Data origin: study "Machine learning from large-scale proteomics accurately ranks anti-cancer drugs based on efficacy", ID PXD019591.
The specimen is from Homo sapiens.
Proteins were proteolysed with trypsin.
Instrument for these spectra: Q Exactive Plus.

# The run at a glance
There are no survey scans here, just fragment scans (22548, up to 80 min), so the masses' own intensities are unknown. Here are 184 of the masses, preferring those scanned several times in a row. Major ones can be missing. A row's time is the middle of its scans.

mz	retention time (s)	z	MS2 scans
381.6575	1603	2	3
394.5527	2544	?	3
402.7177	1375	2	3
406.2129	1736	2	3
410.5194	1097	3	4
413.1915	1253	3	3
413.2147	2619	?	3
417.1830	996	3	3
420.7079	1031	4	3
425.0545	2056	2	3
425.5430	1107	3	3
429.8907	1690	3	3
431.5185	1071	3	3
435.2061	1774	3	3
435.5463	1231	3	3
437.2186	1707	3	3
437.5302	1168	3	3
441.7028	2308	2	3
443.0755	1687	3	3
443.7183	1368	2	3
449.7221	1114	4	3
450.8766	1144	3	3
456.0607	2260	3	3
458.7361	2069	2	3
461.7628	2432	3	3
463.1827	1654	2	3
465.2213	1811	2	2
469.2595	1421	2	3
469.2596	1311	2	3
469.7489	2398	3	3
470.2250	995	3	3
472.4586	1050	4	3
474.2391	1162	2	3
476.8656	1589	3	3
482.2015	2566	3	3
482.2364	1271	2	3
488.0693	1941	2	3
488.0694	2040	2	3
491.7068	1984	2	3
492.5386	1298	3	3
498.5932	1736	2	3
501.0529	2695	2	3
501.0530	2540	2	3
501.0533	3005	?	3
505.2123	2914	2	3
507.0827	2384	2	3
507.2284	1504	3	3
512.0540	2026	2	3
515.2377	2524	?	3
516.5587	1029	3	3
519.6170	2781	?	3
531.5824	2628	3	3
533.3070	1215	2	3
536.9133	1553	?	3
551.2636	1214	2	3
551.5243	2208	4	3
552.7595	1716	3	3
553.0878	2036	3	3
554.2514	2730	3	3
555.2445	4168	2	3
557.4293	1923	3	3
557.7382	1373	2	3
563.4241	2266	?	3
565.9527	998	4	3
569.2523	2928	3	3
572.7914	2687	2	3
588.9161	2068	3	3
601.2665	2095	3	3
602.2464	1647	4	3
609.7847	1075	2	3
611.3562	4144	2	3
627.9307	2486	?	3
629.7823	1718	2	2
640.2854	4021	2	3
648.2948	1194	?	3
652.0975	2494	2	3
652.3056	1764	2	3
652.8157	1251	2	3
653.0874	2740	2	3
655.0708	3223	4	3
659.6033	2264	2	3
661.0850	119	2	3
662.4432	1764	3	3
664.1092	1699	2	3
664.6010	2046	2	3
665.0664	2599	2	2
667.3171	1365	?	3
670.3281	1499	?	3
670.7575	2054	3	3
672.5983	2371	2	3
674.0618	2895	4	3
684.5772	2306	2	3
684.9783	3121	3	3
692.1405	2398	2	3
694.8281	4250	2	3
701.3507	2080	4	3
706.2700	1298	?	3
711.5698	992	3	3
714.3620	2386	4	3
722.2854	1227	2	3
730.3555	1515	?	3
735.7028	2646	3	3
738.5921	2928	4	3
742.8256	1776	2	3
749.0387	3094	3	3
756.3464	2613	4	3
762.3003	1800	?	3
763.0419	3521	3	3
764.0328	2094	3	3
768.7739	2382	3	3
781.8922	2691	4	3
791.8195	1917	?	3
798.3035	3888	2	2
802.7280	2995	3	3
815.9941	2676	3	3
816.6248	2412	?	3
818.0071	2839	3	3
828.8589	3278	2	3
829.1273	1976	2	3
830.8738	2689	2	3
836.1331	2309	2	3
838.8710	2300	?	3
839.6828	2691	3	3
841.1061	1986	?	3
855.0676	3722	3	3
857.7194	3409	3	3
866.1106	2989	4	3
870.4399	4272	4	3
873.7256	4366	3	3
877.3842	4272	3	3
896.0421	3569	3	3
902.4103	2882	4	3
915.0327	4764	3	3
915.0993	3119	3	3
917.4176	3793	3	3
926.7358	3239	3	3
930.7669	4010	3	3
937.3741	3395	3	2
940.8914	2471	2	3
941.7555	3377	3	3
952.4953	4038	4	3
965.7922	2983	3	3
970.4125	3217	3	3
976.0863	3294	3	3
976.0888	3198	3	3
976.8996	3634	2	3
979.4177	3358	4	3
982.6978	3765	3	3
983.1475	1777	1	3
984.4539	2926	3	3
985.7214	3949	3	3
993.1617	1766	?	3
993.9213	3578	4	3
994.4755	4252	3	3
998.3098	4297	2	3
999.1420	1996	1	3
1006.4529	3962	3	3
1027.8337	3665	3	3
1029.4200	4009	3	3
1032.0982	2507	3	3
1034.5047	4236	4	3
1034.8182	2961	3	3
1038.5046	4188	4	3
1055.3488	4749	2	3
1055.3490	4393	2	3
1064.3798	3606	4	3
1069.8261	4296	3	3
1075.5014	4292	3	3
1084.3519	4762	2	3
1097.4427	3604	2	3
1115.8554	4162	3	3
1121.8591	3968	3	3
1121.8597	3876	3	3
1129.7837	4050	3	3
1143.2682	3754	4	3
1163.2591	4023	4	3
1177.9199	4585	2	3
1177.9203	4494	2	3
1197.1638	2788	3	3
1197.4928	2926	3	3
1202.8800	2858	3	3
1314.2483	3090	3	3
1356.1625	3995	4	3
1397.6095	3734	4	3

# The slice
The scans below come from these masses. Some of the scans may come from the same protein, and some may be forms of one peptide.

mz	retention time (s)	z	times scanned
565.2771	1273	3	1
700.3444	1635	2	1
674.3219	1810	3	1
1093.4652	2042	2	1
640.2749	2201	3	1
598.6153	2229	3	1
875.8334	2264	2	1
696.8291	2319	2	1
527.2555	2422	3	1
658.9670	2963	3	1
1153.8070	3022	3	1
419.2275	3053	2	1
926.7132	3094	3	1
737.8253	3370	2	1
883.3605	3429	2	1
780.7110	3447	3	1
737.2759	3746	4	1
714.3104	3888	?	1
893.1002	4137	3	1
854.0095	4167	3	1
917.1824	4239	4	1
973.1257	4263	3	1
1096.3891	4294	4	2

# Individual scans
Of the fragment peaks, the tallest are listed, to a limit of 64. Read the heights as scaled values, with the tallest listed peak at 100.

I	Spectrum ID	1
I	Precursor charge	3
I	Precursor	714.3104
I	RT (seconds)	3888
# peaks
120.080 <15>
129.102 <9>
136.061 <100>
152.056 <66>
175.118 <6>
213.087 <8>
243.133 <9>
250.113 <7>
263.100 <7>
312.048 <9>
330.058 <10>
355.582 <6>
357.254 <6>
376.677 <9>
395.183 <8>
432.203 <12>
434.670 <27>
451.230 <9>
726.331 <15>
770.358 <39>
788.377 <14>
Peak assignments: 175.118: y1; 432.203: y3; 434.670: y7(2+); 263.100: b2; 788.377: b7; 120.080: imm F
ID: FDSPDLLLEAGDPATS(ph)PC(cam)R
Match confidence: moderate, 80%
Could also be: FDSPDLLLEAGDPAT(ph)SPC(cam)R (very low, 10%)
Source protein: F-box/WD repeat-containing protein 5 (FBXW5, Q969U6)

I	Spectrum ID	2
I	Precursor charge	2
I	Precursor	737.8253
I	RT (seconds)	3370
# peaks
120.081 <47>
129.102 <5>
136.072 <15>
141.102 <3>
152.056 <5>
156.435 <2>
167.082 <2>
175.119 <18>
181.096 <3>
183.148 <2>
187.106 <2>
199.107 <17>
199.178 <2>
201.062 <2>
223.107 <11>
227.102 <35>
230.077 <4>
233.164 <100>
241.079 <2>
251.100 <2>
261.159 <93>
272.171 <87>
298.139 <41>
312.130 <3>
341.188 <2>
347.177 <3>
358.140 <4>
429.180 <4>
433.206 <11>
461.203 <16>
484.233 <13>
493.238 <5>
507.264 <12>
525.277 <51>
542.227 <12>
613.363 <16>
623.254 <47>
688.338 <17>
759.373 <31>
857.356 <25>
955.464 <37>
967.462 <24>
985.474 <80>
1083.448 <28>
Peak assignments: 175.119: y1; 272.171: y2; 623.254: y5; 857.356: y7; 429.180: y7(2+); 1083.448: y9; 542.227: y9(2+); 261.159: b2; 341.188: y3-H3PO4; 525.277: y5-H3PO4; 688.338: y6-H3PO4; 759.373: y7-H3PO4; 985.474: y9-H3PO4; 493.238: y9-H3PO4(2+); 233.164: a2; 199.107: PE-CO internal; 227.102: PE internal; 298.139: PEA internal; 358.140: MPE internal; 461.203: PEAY internal; 120.081: imm F
ID: FLMPEAYPSS(ph)PR
Match confidence: high, 95%
Source protein: Signal-induced proliferation-associated 1-like protein 1 (SIPA1L1, O43166)

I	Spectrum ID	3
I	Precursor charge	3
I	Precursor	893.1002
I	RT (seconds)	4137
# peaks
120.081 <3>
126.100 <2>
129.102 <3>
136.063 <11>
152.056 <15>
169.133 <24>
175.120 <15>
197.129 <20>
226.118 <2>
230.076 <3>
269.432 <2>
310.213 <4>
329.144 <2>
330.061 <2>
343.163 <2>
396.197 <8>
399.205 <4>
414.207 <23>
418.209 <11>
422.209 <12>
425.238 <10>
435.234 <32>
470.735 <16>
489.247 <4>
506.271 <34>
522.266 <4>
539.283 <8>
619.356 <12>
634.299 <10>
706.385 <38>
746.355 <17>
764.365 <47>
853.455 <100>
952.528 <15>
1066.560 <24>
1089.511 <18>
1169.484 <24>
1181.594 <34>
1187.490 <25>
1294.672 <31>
Peak assignments: 175.120: y1; 435.234: y3; 506.271: y4; 619.356: y5; 706.385: y6; 853.455: y7; 952.528: y8; 1066.560: y9; 1181.594: y10; 1294.672: y11; 414.207: b4; 1187.490: b11; 418.209: y3-NH3; 489.247: y4-NH3; 396.197: b4-H2O; 764.365: b8-H3PO4; 1089.511: b11-H3PO4; 1169.484: b11-H2O; 169.133: PV-CO internal; 197.129: PV internal; 230.076: DN internal; 310.213: PVI internal; 329.144: DNV internal; 343.163: IDN internal; 425.238: PVID internal; 539.283: PVIDN internal; 120.081: imm F
ID: EGARPPSS(ph)PPMPVIDNVFSLAPYR
Match confidence: moderate, 75%
Could also be: EGARPPS(ph)SPPMPVIDNVFSLAPYR (very low, 20%)
Source protein: Uncharacterized protein C15orf39 (C15orf39, Q6ZRI6)

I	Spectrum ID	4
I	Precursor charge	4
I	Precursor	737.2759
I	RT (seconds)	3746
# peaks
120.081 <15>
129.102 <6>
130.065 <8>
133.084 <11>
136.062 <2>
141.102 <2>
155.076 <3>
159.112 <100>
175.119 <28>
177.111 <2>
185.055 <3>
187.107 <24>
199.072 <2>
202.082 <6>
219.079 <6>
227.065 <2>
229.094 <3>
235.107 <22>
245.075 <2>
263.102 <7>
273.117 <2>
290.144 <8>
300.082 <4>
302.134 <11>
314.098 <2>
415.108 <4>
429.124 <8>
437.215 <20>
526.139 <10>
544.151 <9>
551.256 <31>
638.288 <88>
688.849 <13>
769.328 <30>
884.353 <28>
Peak assignments: 175.119: y1; 290.144: y2; 437.215: y3; 551.256: y4; 638.288: y5; 769.328: y6; 884.353: y7; 187.107: b2; 302.134: b3; 273.117: y2-NH3; 159.112: a2; 202.082: SN internal; 219.079: MS internal; 227.065: ED-H2O internal; 229.094: NN internal; 235.107: DF-CO internal; 245.075: ED internal; 263.102: DF internal; 120.081: imm F
ID: SVDFNNWKDWEDDS(ph)DEDMSNFDR
Match confidence: high, 90%
Source protein: Prostaglandin E synthase 3 (PTGES3, Q15185)

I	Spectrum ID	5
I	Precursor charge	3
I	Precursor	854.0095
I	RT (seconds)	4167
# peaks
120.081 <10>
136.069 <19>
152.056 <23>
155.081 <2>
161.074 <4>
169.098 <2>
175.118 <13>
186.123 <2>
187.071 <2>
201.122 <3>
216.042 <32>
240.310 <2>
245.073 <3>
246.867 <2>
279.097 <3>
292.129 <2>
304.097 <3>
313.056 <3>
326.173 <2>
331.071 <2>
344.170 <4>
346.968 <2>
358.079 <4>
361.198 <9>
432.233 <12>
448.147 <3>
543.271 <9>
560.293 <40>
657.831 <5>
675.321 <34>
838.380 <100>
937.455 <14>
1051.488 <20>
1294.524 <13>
Peak assignments: 175.118: y1; 361.198: y2; 432.233: y3; 560.293: y4; 675.321: y5; 838.380: y6; 937.455: y7; 1051.488: y8; 1294.524: y9; 304.097: b3; 448.147: b5; 344.170: y2-NH3; 543.271: y4-NH3; 161.074: a2; 187.071: GE internal; 279.097: YD internal; 292.129: SGF internal; 358.079: Y(ph)N internal; 120.081: imm F; 216.042: imm Y(ph)
ID: GMDSGFAGGEDEIY(ph)NVYDQAWR
Match confidence: high, 95%
Source protein: SNW domain-containing protein 1 (SNW1, Q13573)

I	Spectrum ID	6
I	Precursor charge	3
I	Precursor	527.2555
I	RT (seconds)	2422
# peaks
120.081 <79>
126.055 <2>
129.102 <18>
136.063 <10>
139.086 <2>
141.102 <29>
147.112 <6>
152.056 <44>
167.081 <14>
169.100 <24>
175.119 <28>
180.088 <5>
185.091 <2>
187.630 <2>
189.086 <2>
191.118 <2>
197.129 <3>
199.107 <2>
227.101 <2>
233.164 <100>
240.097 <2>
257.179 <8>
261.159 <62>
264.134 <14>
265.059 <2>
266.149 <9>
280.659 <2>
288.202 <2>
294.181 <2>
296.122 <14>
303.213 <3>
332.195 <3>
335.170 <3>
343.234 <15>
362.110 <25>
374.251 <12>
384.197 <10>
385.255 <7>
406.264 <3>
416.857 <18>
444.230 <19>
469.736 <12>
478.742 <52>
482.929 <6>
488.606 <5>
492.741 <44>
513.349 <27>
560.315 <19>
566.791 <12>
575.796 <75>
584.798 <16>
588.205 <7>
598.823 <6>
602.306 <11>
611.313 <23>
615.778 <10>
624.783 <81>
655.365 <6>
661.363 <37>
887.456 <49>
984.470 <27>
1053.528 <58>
Peak assignments: 175.119: y1; 303.213: y2; 374.251: y3; 187.630: y3(2+); 560.315: y5; 280.659: y5(2+); 661.363: y6; 887.456: y8; 444.230: y8(2+); 624.783: y11(2+); 416.857: y11(3+); 261.159: b2; 332.195: b3; 478.742: y9-H3PO4(2+); 1053.528: y10-H3PO4; 575.796: y11-H3PO4(2+); 615.778: y11-H2O(2+); 611.313: y12-H3PO4(2+); 233.164: a2; 199.107: PE-CO internal; 227.101: PE internal; 265.059: PS(ph) internal; 266.149: APP internal; 362.110: PPS(ph) internal; 588.205: PPS(ph)PE internal; 120.081: imm F
ID: LFAPPS(ph)PETGEAKR
Match confidence: very high, 99%
Source protein: PR domain zinc finger protein 8 (PRDM8, Q9NQV8)

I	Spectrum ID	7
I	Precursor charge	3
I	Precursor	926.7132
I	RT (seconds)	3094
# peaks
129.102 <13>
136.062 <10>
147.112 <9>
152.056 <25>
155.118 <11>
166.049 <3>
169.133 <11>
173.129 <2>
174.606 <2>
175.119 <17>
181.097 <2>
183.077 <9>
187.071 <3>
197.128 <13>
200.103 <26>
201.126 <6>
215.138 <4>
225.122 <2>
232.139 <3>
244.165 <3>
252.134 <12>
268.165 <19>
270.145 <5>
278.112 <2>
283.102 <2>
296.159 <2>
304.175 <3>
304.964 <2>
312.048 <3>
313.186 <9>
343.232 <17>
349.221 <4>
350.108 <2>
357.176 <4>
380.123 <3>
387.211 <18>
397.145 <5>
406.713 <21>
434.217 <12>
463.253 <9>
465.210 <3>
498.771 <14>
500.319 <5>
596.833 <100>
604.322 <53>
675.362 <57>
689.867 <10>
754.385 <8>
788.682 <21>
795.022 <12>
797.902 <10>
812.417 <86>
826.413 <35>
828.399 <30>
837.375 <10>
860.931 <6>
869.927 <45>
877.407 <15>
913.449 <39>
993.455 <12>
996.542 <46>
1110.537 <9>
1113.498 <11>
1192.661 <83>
Peak assignments: 175.119: y1; 434.217: y3; 604.322: y5; 675.362: y6; 812.417: y7; 406.713: y7(2+); 463.253: y8(2+); 996.542: y9; 498.771: y9(2+); 1192.661: y11; 596.833: y11(2+); 689.867: y13(2+); 754.385: y14(2+); 797.902: y15(2+); 826.413: y16(2+); 869.927: y17(2+); 913.449: y18(2+); 993.455: y19(2+); 201.126: b2; 860.931: y17-H2O(2+); 1113.498: y22-H3PO4(2+); 270.145: b3-H3PO4; 350.108: b3-H2O; 357.176: b4-H3PO4; 173.129: a2; 169.133: PV-CO internal; 187.071: EG internal; 197.128: PV internal; 268.165: PVA internal
ID: LSS(ph)SGS(ph)NC(cam)SSGSEGEPVALHAGIC(cam)VR
Match confidence: low, 50%
Could also be: LSSS(ph)GS(ph)NC(cam)SSGSEGEPVALHAGIC(cam)VR (very low, 30%); LS(ph)SSGS(ph)NC(cam)SSGSEGEPVALHAGIC(cam)VR (very low, 15%)
Source protein: Ubiquitin carboxyl-terminal hydrolase 24 (USP24, Q9UPU5)

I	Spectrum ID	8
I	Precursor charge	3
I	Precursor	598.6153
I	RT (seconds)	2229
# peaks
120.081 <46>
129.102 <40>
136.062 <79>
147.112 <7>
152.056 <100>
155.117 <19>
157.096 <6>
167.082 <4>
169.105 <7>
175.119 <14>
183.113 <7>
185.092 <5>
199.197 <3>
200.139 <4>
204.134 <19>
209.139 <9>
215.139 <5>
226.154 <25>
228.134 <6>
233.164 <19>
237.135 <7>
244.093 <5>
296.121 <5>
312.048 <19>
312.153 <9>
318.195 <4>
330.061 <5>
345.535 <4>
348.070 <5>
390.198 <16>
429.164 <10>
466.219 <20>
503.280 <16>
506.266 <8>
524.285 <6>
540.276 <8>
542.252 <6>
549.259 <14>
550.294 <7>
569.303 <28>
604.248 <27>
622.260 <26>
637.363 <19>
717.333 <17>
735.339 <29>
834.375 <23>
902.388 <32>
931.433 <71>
Peak assignments: 147.112: y1; 204.134: y2; 390.198: y4; 503.280: y5; 834.375: y8; 931.433: y9; 466.219: y9(2+); 226.154: b2; 622.260: b5; 735.339: b6; 129.102: y1-H2O; 524.285: b5-H3PO4; 604.248: b5-H2O; 637.363: b6-H3PO4; 717.333: b6-H2O; 244.093: ADG internal
ID: KPS(ph)QTLQPSEDLADGK
Match confidence: very high, 98%
Source protein: PR domain zinc finger protein 2 (PRDM2, Q13029)

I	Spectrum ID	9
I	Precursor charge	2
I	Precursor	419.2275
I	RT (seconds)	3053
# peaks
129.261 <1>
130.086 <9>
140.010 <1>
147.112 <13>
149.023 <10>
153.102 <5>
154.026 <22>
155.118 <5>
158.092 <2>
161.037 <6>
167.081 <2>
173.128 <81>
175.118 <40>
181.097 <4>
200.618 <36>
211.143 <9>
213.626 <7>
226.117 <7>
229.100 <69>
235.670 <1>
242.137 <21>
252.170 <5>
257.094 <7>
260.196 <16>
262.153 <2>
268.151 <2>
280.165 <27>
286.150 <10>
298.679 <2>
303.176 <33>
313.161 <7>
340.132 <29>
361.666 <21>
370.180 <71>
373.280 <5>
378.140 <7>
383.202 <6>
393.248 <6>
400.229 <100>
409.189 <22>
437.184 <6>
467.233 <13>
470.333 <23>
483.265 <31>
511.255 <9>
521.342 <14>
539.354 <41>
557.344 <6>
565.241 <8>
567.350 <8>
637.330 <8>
Peak assignments: 147.112: y1; 260.196: y2; 373.280: y3; 470.333: y4; 235.670: y4(2+); 637.330: y5; 130.086: y1-NH3; 539.354: y5-H3PO4; 173.128: a2; 378.140: LS(ph)P internal
ID: SLS(ph)PLIK
Match confidence: high, 95%
Source protein: HAUS augmin-like complex subunit 6 (HAUS6, Q7Z4H7)

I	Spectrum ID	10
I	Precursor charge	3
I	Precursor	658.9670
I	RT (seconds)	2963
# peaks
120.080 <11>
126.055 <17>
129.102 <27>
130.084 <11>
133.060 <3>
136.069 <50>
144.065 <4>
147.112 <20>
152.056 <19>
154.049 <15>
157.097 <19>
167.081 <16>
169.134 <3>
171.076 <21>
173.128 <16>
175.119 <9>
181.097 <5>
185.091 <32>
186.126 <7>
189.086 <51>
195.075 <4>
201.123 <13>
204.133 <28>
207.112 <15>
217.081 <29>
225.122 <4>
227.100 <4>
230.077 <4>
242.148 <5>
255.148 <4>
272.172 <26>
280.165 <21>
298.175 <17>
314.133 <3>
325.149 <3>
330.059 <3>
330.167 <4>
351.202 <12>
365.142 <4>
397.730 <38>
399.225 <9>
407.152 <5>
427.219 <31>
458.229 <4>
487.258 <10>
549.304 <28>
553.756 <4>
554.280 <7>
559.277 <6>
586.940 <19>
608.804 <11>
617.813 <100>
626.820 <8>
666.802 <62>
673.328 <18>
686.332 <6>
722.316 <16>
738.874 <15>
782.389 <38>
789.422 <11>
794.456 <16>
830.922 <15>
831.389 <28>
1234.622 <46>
Peak assignments: 147.112: y1; 204.133: y2; 351.202: y3; 549.304: y5; 553.756: y9(2+); 666.802: y11(2+); 831.389: y14(2+); 586.940: y15(3+); 217.081: b2; 314.133: b3; 129.102: y1-H2O; 130.084: y1-NH3; 1234.622: y11-H3PO4; 617.813: y11-H3PO4(2+); 722.316: y12-H2O(2+); 738.874: y13-H3PO4(2+); 782.389: y14-H3PO4(2+); 830.922: y15-H3PO4(2+); 189.086: a2; 157.097: PS-CO internal; 167.081: PS-H2O internal; 173.128: SL-CO internal; 185.091: PS internal; 201.123: SL internal; 227.100: EP internal; 280.165: PSL-H2O internal; 298.175: PSL internal; 330.167: SLE internal; 427.219: EPSL internal; 120.080: imm F
ID: SEPSLEPESFRS(ph)PTFGK
Match confidence: moderate, 75%
Could also be: SEPSLEPES(ph)FRSPTFGK (very low, 20%)
Source protein: Palmitoyltransferase ZDHHC5 (ZDHHC5, Q9C0B5)

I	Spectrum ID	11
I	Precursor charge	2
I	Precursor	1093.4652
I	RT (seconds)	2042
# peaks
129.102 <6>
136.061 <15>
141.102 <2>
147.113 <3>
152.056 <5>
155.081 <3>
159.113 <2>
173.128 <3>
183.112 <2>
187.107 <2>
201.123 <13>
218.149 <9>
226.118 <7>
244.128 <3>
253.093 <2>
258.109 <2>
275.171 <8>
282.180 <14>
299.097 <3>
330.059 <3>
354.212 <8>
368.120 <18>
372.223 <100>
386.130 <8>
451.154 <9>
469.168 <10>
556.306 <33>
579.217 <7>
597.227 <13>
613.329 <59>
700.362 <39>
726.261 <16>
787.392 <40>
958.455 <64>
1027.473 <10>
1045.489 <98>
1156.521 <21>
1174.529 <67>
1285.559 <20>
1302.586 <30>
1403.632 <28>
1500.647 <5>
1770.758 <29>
Peak assignments: 147.113: y1; 218.149: y2; 275.171: y3; 372.223: y4; 556.306: y6; 613.329: y7; 700.362: y8; 787.392: y9; 958.455: y11; 1045.489: y12; 1174.529: y13; 1302.586: y14; 1403.632: y15; 201.123: b2; 129.102: y1-H2O; 354.212: y4-H2O; 1027.473: y12-H2O; 1156.521: y13-H2O; 1285.559: y14-NH3; 1500.647: y16-H2O; 183.112: b2-H2O; 282.180: b3-H2O; 173.128: a2; 155.081: GP internal; 159.113: SV-CO internal; 187.107: SV internal; 226.118: PGA internal; 258.109: QE internal
ID: LSVS(ph)SNDTQESGNSSGPSPGAK
Match confidence: low, 55%
Could also be: LSVSS(ph)NDTQESGNSSGPSPGAK (very low, 35%); LS(ph)VSSNDTQESGNSSGPSPGAK (very low, 10%)
Source protein: Brefeldin A-inhibited guanine nucleotide-exchange protein 1 (ARFGEF1, Q9Y6D6)

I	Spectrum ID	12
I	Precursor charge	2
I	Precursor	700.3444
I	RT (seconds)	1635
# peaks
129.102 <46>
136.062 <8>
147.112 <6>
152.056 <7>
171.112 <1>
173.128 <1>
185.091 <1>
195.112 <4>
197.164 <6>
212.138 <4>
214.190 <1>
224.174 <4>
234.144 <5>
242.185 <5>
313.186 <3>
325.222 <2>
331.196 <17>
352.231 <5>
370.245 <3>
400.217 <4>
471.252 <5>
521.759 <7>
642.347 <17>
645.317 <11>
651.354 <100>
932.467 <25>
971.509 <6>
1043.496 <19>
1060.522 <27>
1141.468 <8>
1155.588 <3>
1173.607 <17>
Peak assignments: 147.112: y1; 234.144: y2; 331.196: y3; 242.185: b2; 370.245: b3; 129.102: y1-H2O; 313.186: y3-H2O; 400.217: y4-H3PO4; 471.252: y5-H3PO4; 645.317: y7-H3PO4; 932.467: y10-H3PO4; 1060.522: y11-H3PO4; 1141.468: y11-NH3; 1173.607: y12-H3PO4; 224.174: b2-H2O; 352.231: b3-H2O; 971.509: b10-H3PO4; 1155.588: b12-H3PO4; 214.190: a2; 651.354: precursor-H3PO4(2+); 185.091: PS internal
ID: KIQSSLSSAS(ph)PSK
Match confidence: high, 95%
Source protein: ORC ubiquitin ligase 1 (OBI1, Q5W0B1)

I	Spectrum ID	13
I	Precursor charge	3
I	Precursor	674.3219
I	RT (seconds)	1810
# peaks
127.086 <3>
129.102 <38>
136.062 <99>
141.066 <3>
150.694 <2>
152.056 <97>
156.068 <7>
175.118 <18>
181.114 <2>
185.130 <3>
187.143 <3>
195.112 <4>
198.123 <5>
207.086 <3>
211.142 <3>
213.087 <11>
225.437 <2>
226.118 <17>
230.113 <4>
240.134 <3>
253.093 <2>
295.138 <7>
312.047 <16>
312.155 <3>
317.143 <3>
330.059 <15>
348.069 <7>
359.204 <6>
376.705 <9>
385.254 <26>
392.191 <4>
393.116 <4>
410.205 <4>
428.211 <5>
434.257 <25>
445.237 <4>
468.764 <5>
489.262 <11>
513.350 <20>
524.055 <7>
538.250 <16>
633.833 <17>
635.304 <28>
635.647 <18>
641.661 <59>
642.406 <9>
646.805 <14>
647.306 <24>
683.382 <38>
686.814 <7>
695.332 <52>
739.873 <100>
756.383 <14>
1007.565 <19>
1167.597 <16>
Peak assignments: 175.118: y1; 385.254: y3; 513.350: y4; 434.257: y7(2+); 445.237: b4; 756.383: b7; 468.764: y8-H3PO4(2+); 1007.565: y9-H3PO4; 1167.597: y10-H3PO4; 633.833: y11-H3PO4(2+); 739.873: y13-H3PO4(2+); 198.123: b2-H2O; 428.211: b4-NH3; 641.661: precursor-H3PO4(3+); 312.155: PDV internal; 317.143: STQ internal; 393.116: S(ph)PQ internal
ID: KSTQPDVC(cam)AS(ph)PQEKPLR
Match confidence: very high, 99%
Source protein: Isoform 3 of GON-4-like protein (GON4L, Q3T8J9-3) (or a close relative)

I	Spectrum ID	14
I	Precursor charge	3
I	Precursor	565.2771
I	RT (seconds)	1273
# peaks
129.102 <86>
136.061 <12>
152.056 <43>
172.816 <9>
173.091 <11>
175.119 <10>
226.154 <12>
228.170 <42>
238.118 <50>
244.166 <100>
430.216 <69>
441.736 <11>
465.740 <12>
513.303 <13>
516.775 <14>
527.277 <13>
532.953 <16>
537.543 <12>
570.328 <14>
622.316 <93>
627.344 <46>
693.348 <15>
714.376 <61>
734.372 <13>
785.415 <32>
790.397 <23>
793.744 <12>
Peak assignments: 244.166: y2; 513.303: y5; 570.328: y6; 627.344: y7; 714.376: y8; 785.415: y9; 228.170: b2; 129.102: y1-H2O; 226.154: y2-H2O; 734.372: y15-H3PO4(2+); 441.736: b8-H3PO4(2+)
ID: KVS(ph)KQEEASGGPTAPK
Match confidence: very high, 99%
Source protein: Vasodilator-stimulated phosphoprotein (VASP, P50552)

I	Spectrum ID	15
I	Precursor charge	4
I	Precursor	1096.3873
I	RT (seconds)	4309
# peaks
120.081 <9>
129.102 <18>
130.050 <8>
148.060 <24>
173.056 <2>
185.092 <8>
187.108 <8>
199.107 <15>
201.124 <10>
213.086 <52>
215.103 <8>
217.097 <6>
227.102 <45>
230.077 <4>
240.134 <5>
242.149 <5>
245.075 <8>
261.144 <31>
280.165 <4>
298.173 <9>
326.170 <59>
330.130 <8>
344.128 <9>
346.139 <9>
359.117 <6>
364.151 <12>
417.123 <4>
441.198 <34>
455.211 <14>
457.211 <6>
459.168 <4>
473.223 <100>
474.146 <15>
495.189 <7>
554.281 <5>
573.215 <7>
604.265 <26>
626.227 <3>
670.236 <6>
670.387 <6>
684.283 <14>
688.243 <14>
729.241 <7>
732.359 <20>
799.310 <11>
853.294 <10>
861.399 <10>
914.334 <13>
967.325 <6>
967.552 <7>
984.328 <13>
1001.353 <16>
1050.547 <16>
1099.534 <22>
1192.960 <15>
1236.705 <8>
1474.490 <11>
Peak assignments: 148.060: y1; 261.144: y2; 473.223: y4; 604.265: y5; 732.359: y6; 861.399: y7; 364.151: b3; 495.189: b4; 1001.353: b8; 1474.490: b13; 130.050: y1-H2O; 455.211: y4-H2O; 217.097: b2-H2O; 346.139: b3-H2O; 984.328: b8-NH3; 230.077: GGD internal; 326.170: DLP internal; 330.130: DVD internal; 344.128: MPD internal; 359.117: GGDE internal; 417.123: GDED internal; 441.198: PEVD internal; 457.211: MPDL internal; 459.168: DEDV internal; 120.081: imm F
ID: FSEMM(ox)NNMGGDEDVDLPEVDGADDDS(ph)QDS(ph)DDEKMPDLE
Match confidence: low, 45%
Could also be: FSEMMNNM(ox)GGDEDVDLPEVDGADDDS(ph)QDS(ph)DDEKMPDLE (low, 40%); something else (very low, 15%)
Source protein: Prostaglandin E synthase 3 (PTGES3, Q15185)

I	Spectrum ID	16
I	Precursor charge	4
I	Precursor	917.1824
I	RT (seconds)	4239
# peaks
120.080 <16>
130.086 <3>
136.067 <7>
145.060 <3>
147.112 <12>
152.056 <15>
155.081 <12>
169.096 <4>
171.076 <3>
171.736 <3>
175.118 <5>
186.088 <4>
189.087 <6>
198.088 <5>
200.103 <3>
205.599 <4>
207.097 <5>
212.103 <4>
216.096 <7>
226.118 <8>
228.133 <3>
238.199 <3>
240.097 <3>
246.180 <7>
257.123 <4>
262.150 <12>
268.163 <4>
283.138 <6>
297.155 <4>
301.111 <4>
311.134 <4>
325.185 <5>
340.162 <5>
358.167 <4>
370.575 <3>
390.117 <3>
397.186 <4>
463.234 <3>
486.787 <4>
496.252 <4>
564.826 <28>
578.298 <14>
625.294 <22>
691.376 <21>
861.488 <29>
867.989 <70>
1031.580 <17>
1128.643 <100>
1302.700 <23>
Peak assignments: 147.112: y1; 246.180: y2; 578.298: y5; 691.376: y6; 861.488: y8; 1031.580: y10; 1128.643: y11; 564.826: y11(2+); 1302.700: y13; 145.060: b2; 130.086: y1-NH3; 301.111: b4-H3PO4; 625.294: b7-H3PO4; 155.081: GP internal; 186.088: GQ internal; 198.088: SQ-H2O internal; 200.103: QA internal; 212.103: PN internal; 216.096: SQ internal; 228.133: NL internal; 257.123: QQ internal; 268.163: PGL internal; 283.138: PGQ internal; 325.185: PNL internal; 340.162: GPGQ internal
ID: SGSS(ph)PNLNMGVGGPGQVMASQAQQSSPGLGLINSMVK
Match confidence: moderate, 65%
Could also be: SGS(ph)SPNLNMGVGGPGQVMASQAQQSSPGLGLINSMVK (very low, 15%); something else (very low, 20%)
Source protein: Histone acetyltransferase p300 (EP300, Q09472), if the peptide is right

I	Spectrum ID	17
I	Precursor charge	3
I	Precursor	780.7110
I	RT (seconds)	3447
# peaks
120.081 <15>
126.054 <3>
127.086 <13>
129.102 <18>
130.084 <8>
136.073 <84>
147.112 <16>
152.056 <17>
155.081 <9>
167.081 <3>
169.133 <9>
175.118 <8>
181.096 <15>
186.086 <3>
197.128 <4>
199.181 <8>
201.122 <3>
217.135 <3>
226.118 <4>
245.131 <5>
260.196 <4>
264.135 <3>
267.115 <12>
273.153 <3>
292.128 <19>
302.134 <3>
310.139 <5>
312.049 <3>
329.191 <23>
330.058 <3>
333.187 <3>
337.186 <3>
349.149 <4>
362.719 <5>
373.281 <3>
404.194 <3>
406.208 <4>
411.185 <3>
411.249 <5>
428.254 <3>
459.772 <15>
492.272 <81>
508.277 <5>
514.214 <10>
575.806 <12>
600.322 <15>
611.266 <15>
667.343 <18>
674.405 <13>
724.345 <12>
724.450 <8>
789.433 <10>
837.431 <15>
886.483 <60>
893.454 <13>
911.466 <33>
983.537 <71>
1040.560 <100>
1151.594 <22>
Peak assignments: 147.112: y1; 260.196: y2; 373.281: y3; 674.405: y6; 789.433: y7; 886.483: y8; 983.537: y9; 492.272: y9(2+); 1040.560: y10; 273.153: b3; 129.102: y1-H2O; 130.084: y1-NH3; 329.191: y6-NH3(2+); 1151.594: y11-NH3; 575.806: y11-H2O(2+); 893.454: y16-H2O(2+); 667.343: b7-H3PO4; 911.466: b9-H3PO4; 127.086: GP-CO internal; 155.081: GP internal; 186.086: QG internal; 217.135: LM-CO internal; 245.131: LM internal; 264.135: YQ-CO internal; 292.128: YQ internal; 302.134: TAE internal; 310.139: PPD internal; 349.149: YQG internal; 411.185: PPDT internal; 514.214: PDTAE internal; 611.266: PPDTAE internal
ID: GSKS(ph)PDLLMYQGPPDTAEIIK
Match confidence: high, 95%
Source protein: Alpha-ketoglutarate dehydrogenase component 4 (KGD4, P82909)

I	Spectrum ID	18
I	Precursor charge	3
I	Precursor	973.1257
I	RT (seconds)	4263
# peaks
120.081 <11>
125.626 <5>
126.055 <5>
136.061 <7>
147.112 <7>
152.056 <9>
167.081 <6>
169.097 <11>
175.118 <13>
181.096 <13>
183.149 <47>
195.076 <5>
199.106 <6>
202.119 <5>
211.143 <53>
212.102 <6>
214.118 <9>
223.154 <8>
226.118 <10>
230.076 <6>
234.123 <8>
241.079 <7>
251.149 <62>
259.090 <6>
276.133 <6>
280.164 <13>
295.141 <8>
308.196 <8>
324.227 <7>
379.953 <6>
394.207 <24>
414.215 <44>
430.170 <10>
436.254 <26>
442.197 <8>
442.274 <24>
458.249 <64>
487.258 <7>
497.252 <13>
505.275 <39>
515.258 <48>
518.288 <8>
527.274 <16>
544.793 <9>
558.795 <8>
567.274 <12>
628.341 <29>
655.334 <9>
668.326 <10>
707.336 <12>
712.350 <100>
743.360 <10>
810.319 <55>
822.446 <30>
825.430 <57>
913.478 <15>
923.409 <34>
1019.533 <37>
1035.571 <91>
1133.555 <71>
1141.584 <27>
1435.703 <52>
Peak assignments: 175.118: y1; 458.249: y3; 810.319: y6; 923.409: y7; 1133.555: y9; 567.274: y9(2+); 251.149: b2; 414.215: b3; 515.258: b4; 822.446: b7; 527.274: y4-H3PO4; 655.334: y5-H3PO4; 712.350: y6-H3PO4; 825.430: y7-H3PO4; 1035.571: y9-H3PO4; 518.288: y9-H3PO4(2+); 497.252: b4-H2O; 1019.533: b9-H3PO4; 558.795: b10-H3PO4(2+); 223.154: a2; 181.096: TP-H2O internal; 183.149: PL-CO internal; 199.106: TP internal; 211.143: PL internal; 230.076: DN internal; 308.196: PPL internal; 324.227: PII internal; 436.254: PPLQ internal
ID: LHYTPPLQS(ph)PIIDNDPLLGQS(ph)PWR
Match confidence: very high, 99%
Source protein: Protein lin-9 homolog (LIN9, Q5TKA1)

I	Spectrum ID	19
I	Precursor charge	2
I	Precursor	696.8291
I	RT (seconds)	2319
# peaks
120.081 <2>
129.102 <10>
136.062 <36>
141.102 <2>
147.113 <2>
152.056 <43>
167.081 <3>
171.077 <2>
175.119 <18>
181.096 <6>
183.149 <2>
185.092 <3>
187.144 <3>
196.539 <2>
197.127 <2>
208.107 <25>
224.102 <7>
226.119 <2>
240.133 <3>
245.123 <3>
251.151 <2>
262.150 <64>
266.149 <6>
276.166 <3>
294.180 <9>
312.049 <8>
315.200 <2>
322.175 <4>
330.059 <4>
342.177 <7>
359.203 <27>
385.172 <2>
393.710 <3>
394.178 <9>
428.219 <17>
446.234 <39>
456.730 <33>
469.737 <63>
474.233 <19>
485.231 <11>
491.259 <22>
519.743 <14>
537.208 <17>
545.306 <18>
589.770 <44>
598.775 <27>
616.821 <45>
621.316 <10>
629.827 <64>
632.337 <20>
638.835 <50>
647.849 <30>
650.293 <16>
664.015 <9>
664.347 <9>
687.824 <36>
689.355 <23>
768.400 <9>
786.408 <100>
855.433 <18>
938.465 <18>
Peak assignments: 175.119: y1; 262.150: y2; 359.203: y3; 446.234: y4; 545.306: y5; 632.337: y6; 689.355: y7; 786.408: y8; 393.710: y8(2+); 226.119: b2; 245.123: y2-NH3; 342.177: y3-NH3; 428.219: y4-H2O; 768.400: y8-H2O; 855.433: y9-H3PO4; 208.107: b2-H2O; 322.175: b3-NH3; 647.849: precursor-H3PO4(2+); 687.824: precursor-H2O(2+); 167.081: SP-H2O internal; 185.092: SP internal
ID: QPLTS(ph)PGSVSPSR
Match confidence: very high, 98%
Source protein: Dematin (DMTN, Q08495)

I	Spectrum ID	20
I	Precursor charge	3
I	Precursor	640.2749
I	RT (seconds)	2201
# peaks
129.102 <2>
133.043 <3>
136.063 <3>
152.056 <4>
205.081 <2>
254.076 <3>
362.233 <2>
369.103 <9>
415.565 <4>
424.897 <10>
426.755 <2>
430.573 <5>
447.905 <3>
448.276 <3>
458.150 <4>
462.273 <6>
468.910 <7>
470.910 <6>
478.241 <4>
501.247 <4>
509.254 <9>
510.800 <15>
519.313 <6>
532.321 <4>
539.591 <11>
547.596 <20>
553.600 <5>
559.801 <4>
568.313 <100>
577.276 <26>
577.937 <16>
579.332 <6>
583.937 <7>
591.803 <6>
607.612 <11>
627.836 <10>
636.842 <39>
Peak assignments: 205.081: y2; 426.755: b7(2+); 462.273: b8(2+); 510.800: b9(2+); 568.313: b10(2+); 636.842: b11(2+); 559.801: b10-NH3(2+); 627.836: b11-H2O(2+); 607.612: precursor-H3PO4(3+); 133.043: imm C(cam)
ID: DRRPLLTAPDHC(cam)S(ph)DDA
Match confidence: high, 90%
Source protein: RNA exonuclease 4 (REXO4, Q9GZR2)

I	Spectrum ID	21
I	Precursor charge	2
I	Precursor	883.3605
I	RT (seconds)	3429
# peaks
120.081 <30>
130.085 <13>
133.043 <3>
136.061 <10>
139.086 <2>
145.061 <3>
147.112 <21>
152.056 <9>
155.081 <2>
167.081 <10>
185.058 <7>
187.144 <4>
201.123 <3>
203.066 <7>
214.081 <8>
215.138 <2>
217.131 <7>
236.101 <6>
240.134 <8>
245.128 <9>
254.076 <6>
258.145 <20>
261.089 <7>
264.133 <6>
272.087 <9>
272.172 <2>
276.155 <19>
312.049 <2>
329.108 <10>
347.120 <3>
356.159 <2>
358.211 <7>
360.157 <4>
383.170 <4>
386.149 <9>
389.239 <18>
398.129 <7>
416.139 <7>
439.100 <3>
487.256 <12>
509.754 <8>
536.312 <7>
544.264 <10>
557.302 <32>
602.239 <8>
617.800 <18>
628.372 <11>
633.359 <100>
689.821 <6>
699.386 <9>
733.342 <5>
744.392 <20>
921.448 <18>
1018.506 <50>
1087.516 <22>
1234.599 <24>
Peak assignments: 147.112: y1; 276.155: y2; 389.239: y3; 536.312: y4; 633.359: y5; 921.448: y7; 1018.506: y8; 509.754: y8(2+); 203.066: b2; 347.120: b4; 130.085: y1-NH3; 258.145: y2-H2O; 744.392: y6-NH3; 1087.516: y9-H3PO4; 544.264: y9-H3PO4(2+); 1234.599: y10-H3PO4; 617.800: y10-H3PO4(2+); 689.821: y12-H3PO4(2+); 733.342: y13-H3PO4(2+); 185.058: b2-H2O; 272.087: b3-H2O; 329.108: b4-H2O; 416.139: b5-H2O; 145.061: SG internal; 245.128: PF internal; 358.211: PFL internal; 386.149: PC(cam)Q internal; 487.256: PFLE internal; 120.081: imm F; 133.043: imm C(cam)
ID: DSSGSFS(ph)PC(cam)QPFLEK
Match confidence: very high, 99%
Source protein: Uncharacterized protein C15orf39 (C15orf39, Q6ZRI6)

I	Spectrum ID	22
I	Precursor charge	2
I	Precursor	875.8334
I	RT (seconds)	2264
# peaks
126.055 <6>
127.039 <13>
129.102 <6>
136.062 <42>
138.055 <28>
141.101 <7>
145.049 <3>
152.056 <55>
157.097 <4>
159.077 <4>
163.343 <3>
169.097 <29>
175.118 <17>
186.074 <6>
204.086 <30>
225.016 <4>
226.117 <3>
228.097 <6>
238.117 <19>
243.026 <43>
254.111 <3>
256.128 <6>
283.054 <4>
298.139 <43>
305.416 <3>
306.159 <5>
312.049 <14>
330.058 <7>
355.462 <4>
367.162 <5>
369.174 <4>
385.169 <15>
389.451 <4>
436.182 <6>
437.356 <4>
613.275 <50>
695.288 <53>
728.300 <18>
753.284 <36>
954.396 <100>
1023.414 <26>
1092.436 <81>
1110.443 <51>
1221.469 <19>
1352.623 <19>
Peak assignments: 175.118: y1; 306.159: y2; 613.275: y5; 728.300: y6; 954.396: y8; 753.284: y13(2+); 159.077: b2; 1023.414: y9-H3PO4; 1110.443: y10-H3PO4; 228.097: b3-H2O; 238.117: SPA-H2O internal; 256.128: SPA internal; 298.139: PAE internal; 385.169: SPAE internal
ID: ASSPAESS(ph)PEDSGYMR
Match confidence: high, 95%
Source protein: Insulin receptor substrate 2 (IRS2, Q9Y4H2)

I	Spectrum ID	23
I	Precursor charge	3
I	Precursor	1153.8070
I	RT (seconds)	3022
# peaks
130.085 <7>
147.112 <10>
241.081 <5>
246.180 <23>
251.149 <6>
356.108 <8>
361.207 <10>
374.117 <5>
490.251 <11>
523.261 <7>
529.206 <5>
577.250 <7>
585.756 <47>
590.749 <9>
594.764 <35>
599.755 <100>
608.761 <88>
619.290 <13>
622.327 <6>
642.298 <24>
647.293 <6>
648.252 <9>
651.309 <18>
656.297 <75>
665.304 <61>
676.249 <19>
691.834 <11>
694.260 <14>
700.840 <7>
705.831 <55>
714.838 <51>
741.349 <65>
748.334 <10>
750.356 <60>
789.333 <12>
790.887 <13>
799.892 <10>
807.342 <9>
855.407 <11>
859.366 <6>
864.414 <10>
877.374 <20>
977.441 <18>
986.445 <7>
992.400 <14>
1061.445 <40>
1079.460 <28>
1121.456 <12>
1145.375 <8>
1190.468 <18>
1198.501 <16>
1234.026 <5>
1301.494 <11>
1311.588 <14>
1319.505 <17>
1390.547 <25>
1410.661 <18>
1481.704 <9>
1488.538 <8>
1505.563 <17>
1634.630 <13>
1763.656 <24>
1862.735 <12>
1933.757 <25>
Peak assignments: none made
ID: unidentified

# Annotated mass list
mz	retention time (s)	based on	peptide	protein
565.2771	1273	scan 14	KVS(ph)KQEEASGGPTAPK	VASP
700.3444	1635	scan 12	KIQSSLSSAS(ph)PSK	OBI1
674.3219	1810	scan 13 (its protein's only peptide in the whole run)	KSTQPDVC(cam)AS(ph)PQEKPLR	GON4L (or a close relative) (rests on one peptide)
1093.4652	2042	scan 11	LSVS(ph)SNDTQESGNSSGPSPGAK (site uncertain)	ARFGEF1
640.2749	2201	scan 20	DRRPLLTAPDHC(cam)S(ph)DDA	REXO4
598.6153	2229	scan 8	KPS(ph)QTLQPSEDLADGK	PRDM2
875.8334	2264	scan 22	ASSPAESS(ph)PEDSGYMR	IRS2
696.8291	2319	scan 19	QPLTS(ph)PGSVSPSR	DMTN
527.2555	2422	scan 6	LFAPPS(ph)PETGEAKR	PRDM8
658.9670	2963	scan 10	SEPSLEPESFRS(ph)PTFGK (site uncertain)	ZDHHC5
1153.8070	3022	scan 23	not assigned	-
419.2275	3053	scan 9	SLS(ph)PLIK	HAUS6
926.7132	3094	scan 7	LSS(ph)SGS(ph)NC(cam)SSGSEGEPVALHAGIC(cam)VR (site uncertain)	USP24
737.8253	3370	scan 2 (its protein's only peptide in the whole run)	FLMPEAYPSS(ph)PR	SIPA1L1 (rests on one peptide)
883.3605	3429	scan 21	DSSGSFS(ph)PC(cam)QPFLEK	C15orf39
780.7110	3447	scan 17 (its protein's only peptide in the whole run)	GSKS(ph)PDLLMYQGPPDTAEIIK	KGD4 (rests on one peptide)
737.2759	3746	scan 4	SVDFNNWKDWEDDS(ph)DEDMSNFDR	PTGES3
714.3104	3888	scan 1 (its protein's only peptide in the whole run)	FDSPDLLLEAGDPATS(ph)PC(cam)R (site uncertain)	FBXW5 (rests on one peptide)
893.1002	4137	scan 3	EGARPPSS(ph)PPMPVIDNVFSLAPYR (site uncertain)	C15orf39
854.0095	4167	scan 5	GMDSGFAGGEDEIY(ph)NVYDQAWR	SNW1
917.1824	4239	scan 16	SGSS(ph)PNLNMGVGGPGQVMASQAQQSSPGLGLINSMVK (uncertain)	EP300, if the peptide is right
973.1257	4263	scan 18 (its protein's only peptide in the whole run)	LHYTPPLQS(ph)PIIDNDPLLGQS(ph)PWR	LIN9 (rests on one peptide)
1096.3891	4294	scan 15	FSEMM(ox)NNMGGDEDVDLPEVDGADDDS(ph)QDS(ph)DDEKMPDLE (site uncertain)	PTGES3

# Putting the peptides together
- Scans 3 and 21: 2 peptides of Uncharacterized protein C15orf39 (C15orf39, Q6ZRI6). These scans cover residues 202-216 and 490-513 of its 1047 residues.
- Scans 4 and 15: 2 peptides of Prostaglandin E synthase 3 (PTGES3, Q15185). These scans cover residues 100-160 of its 160 residues.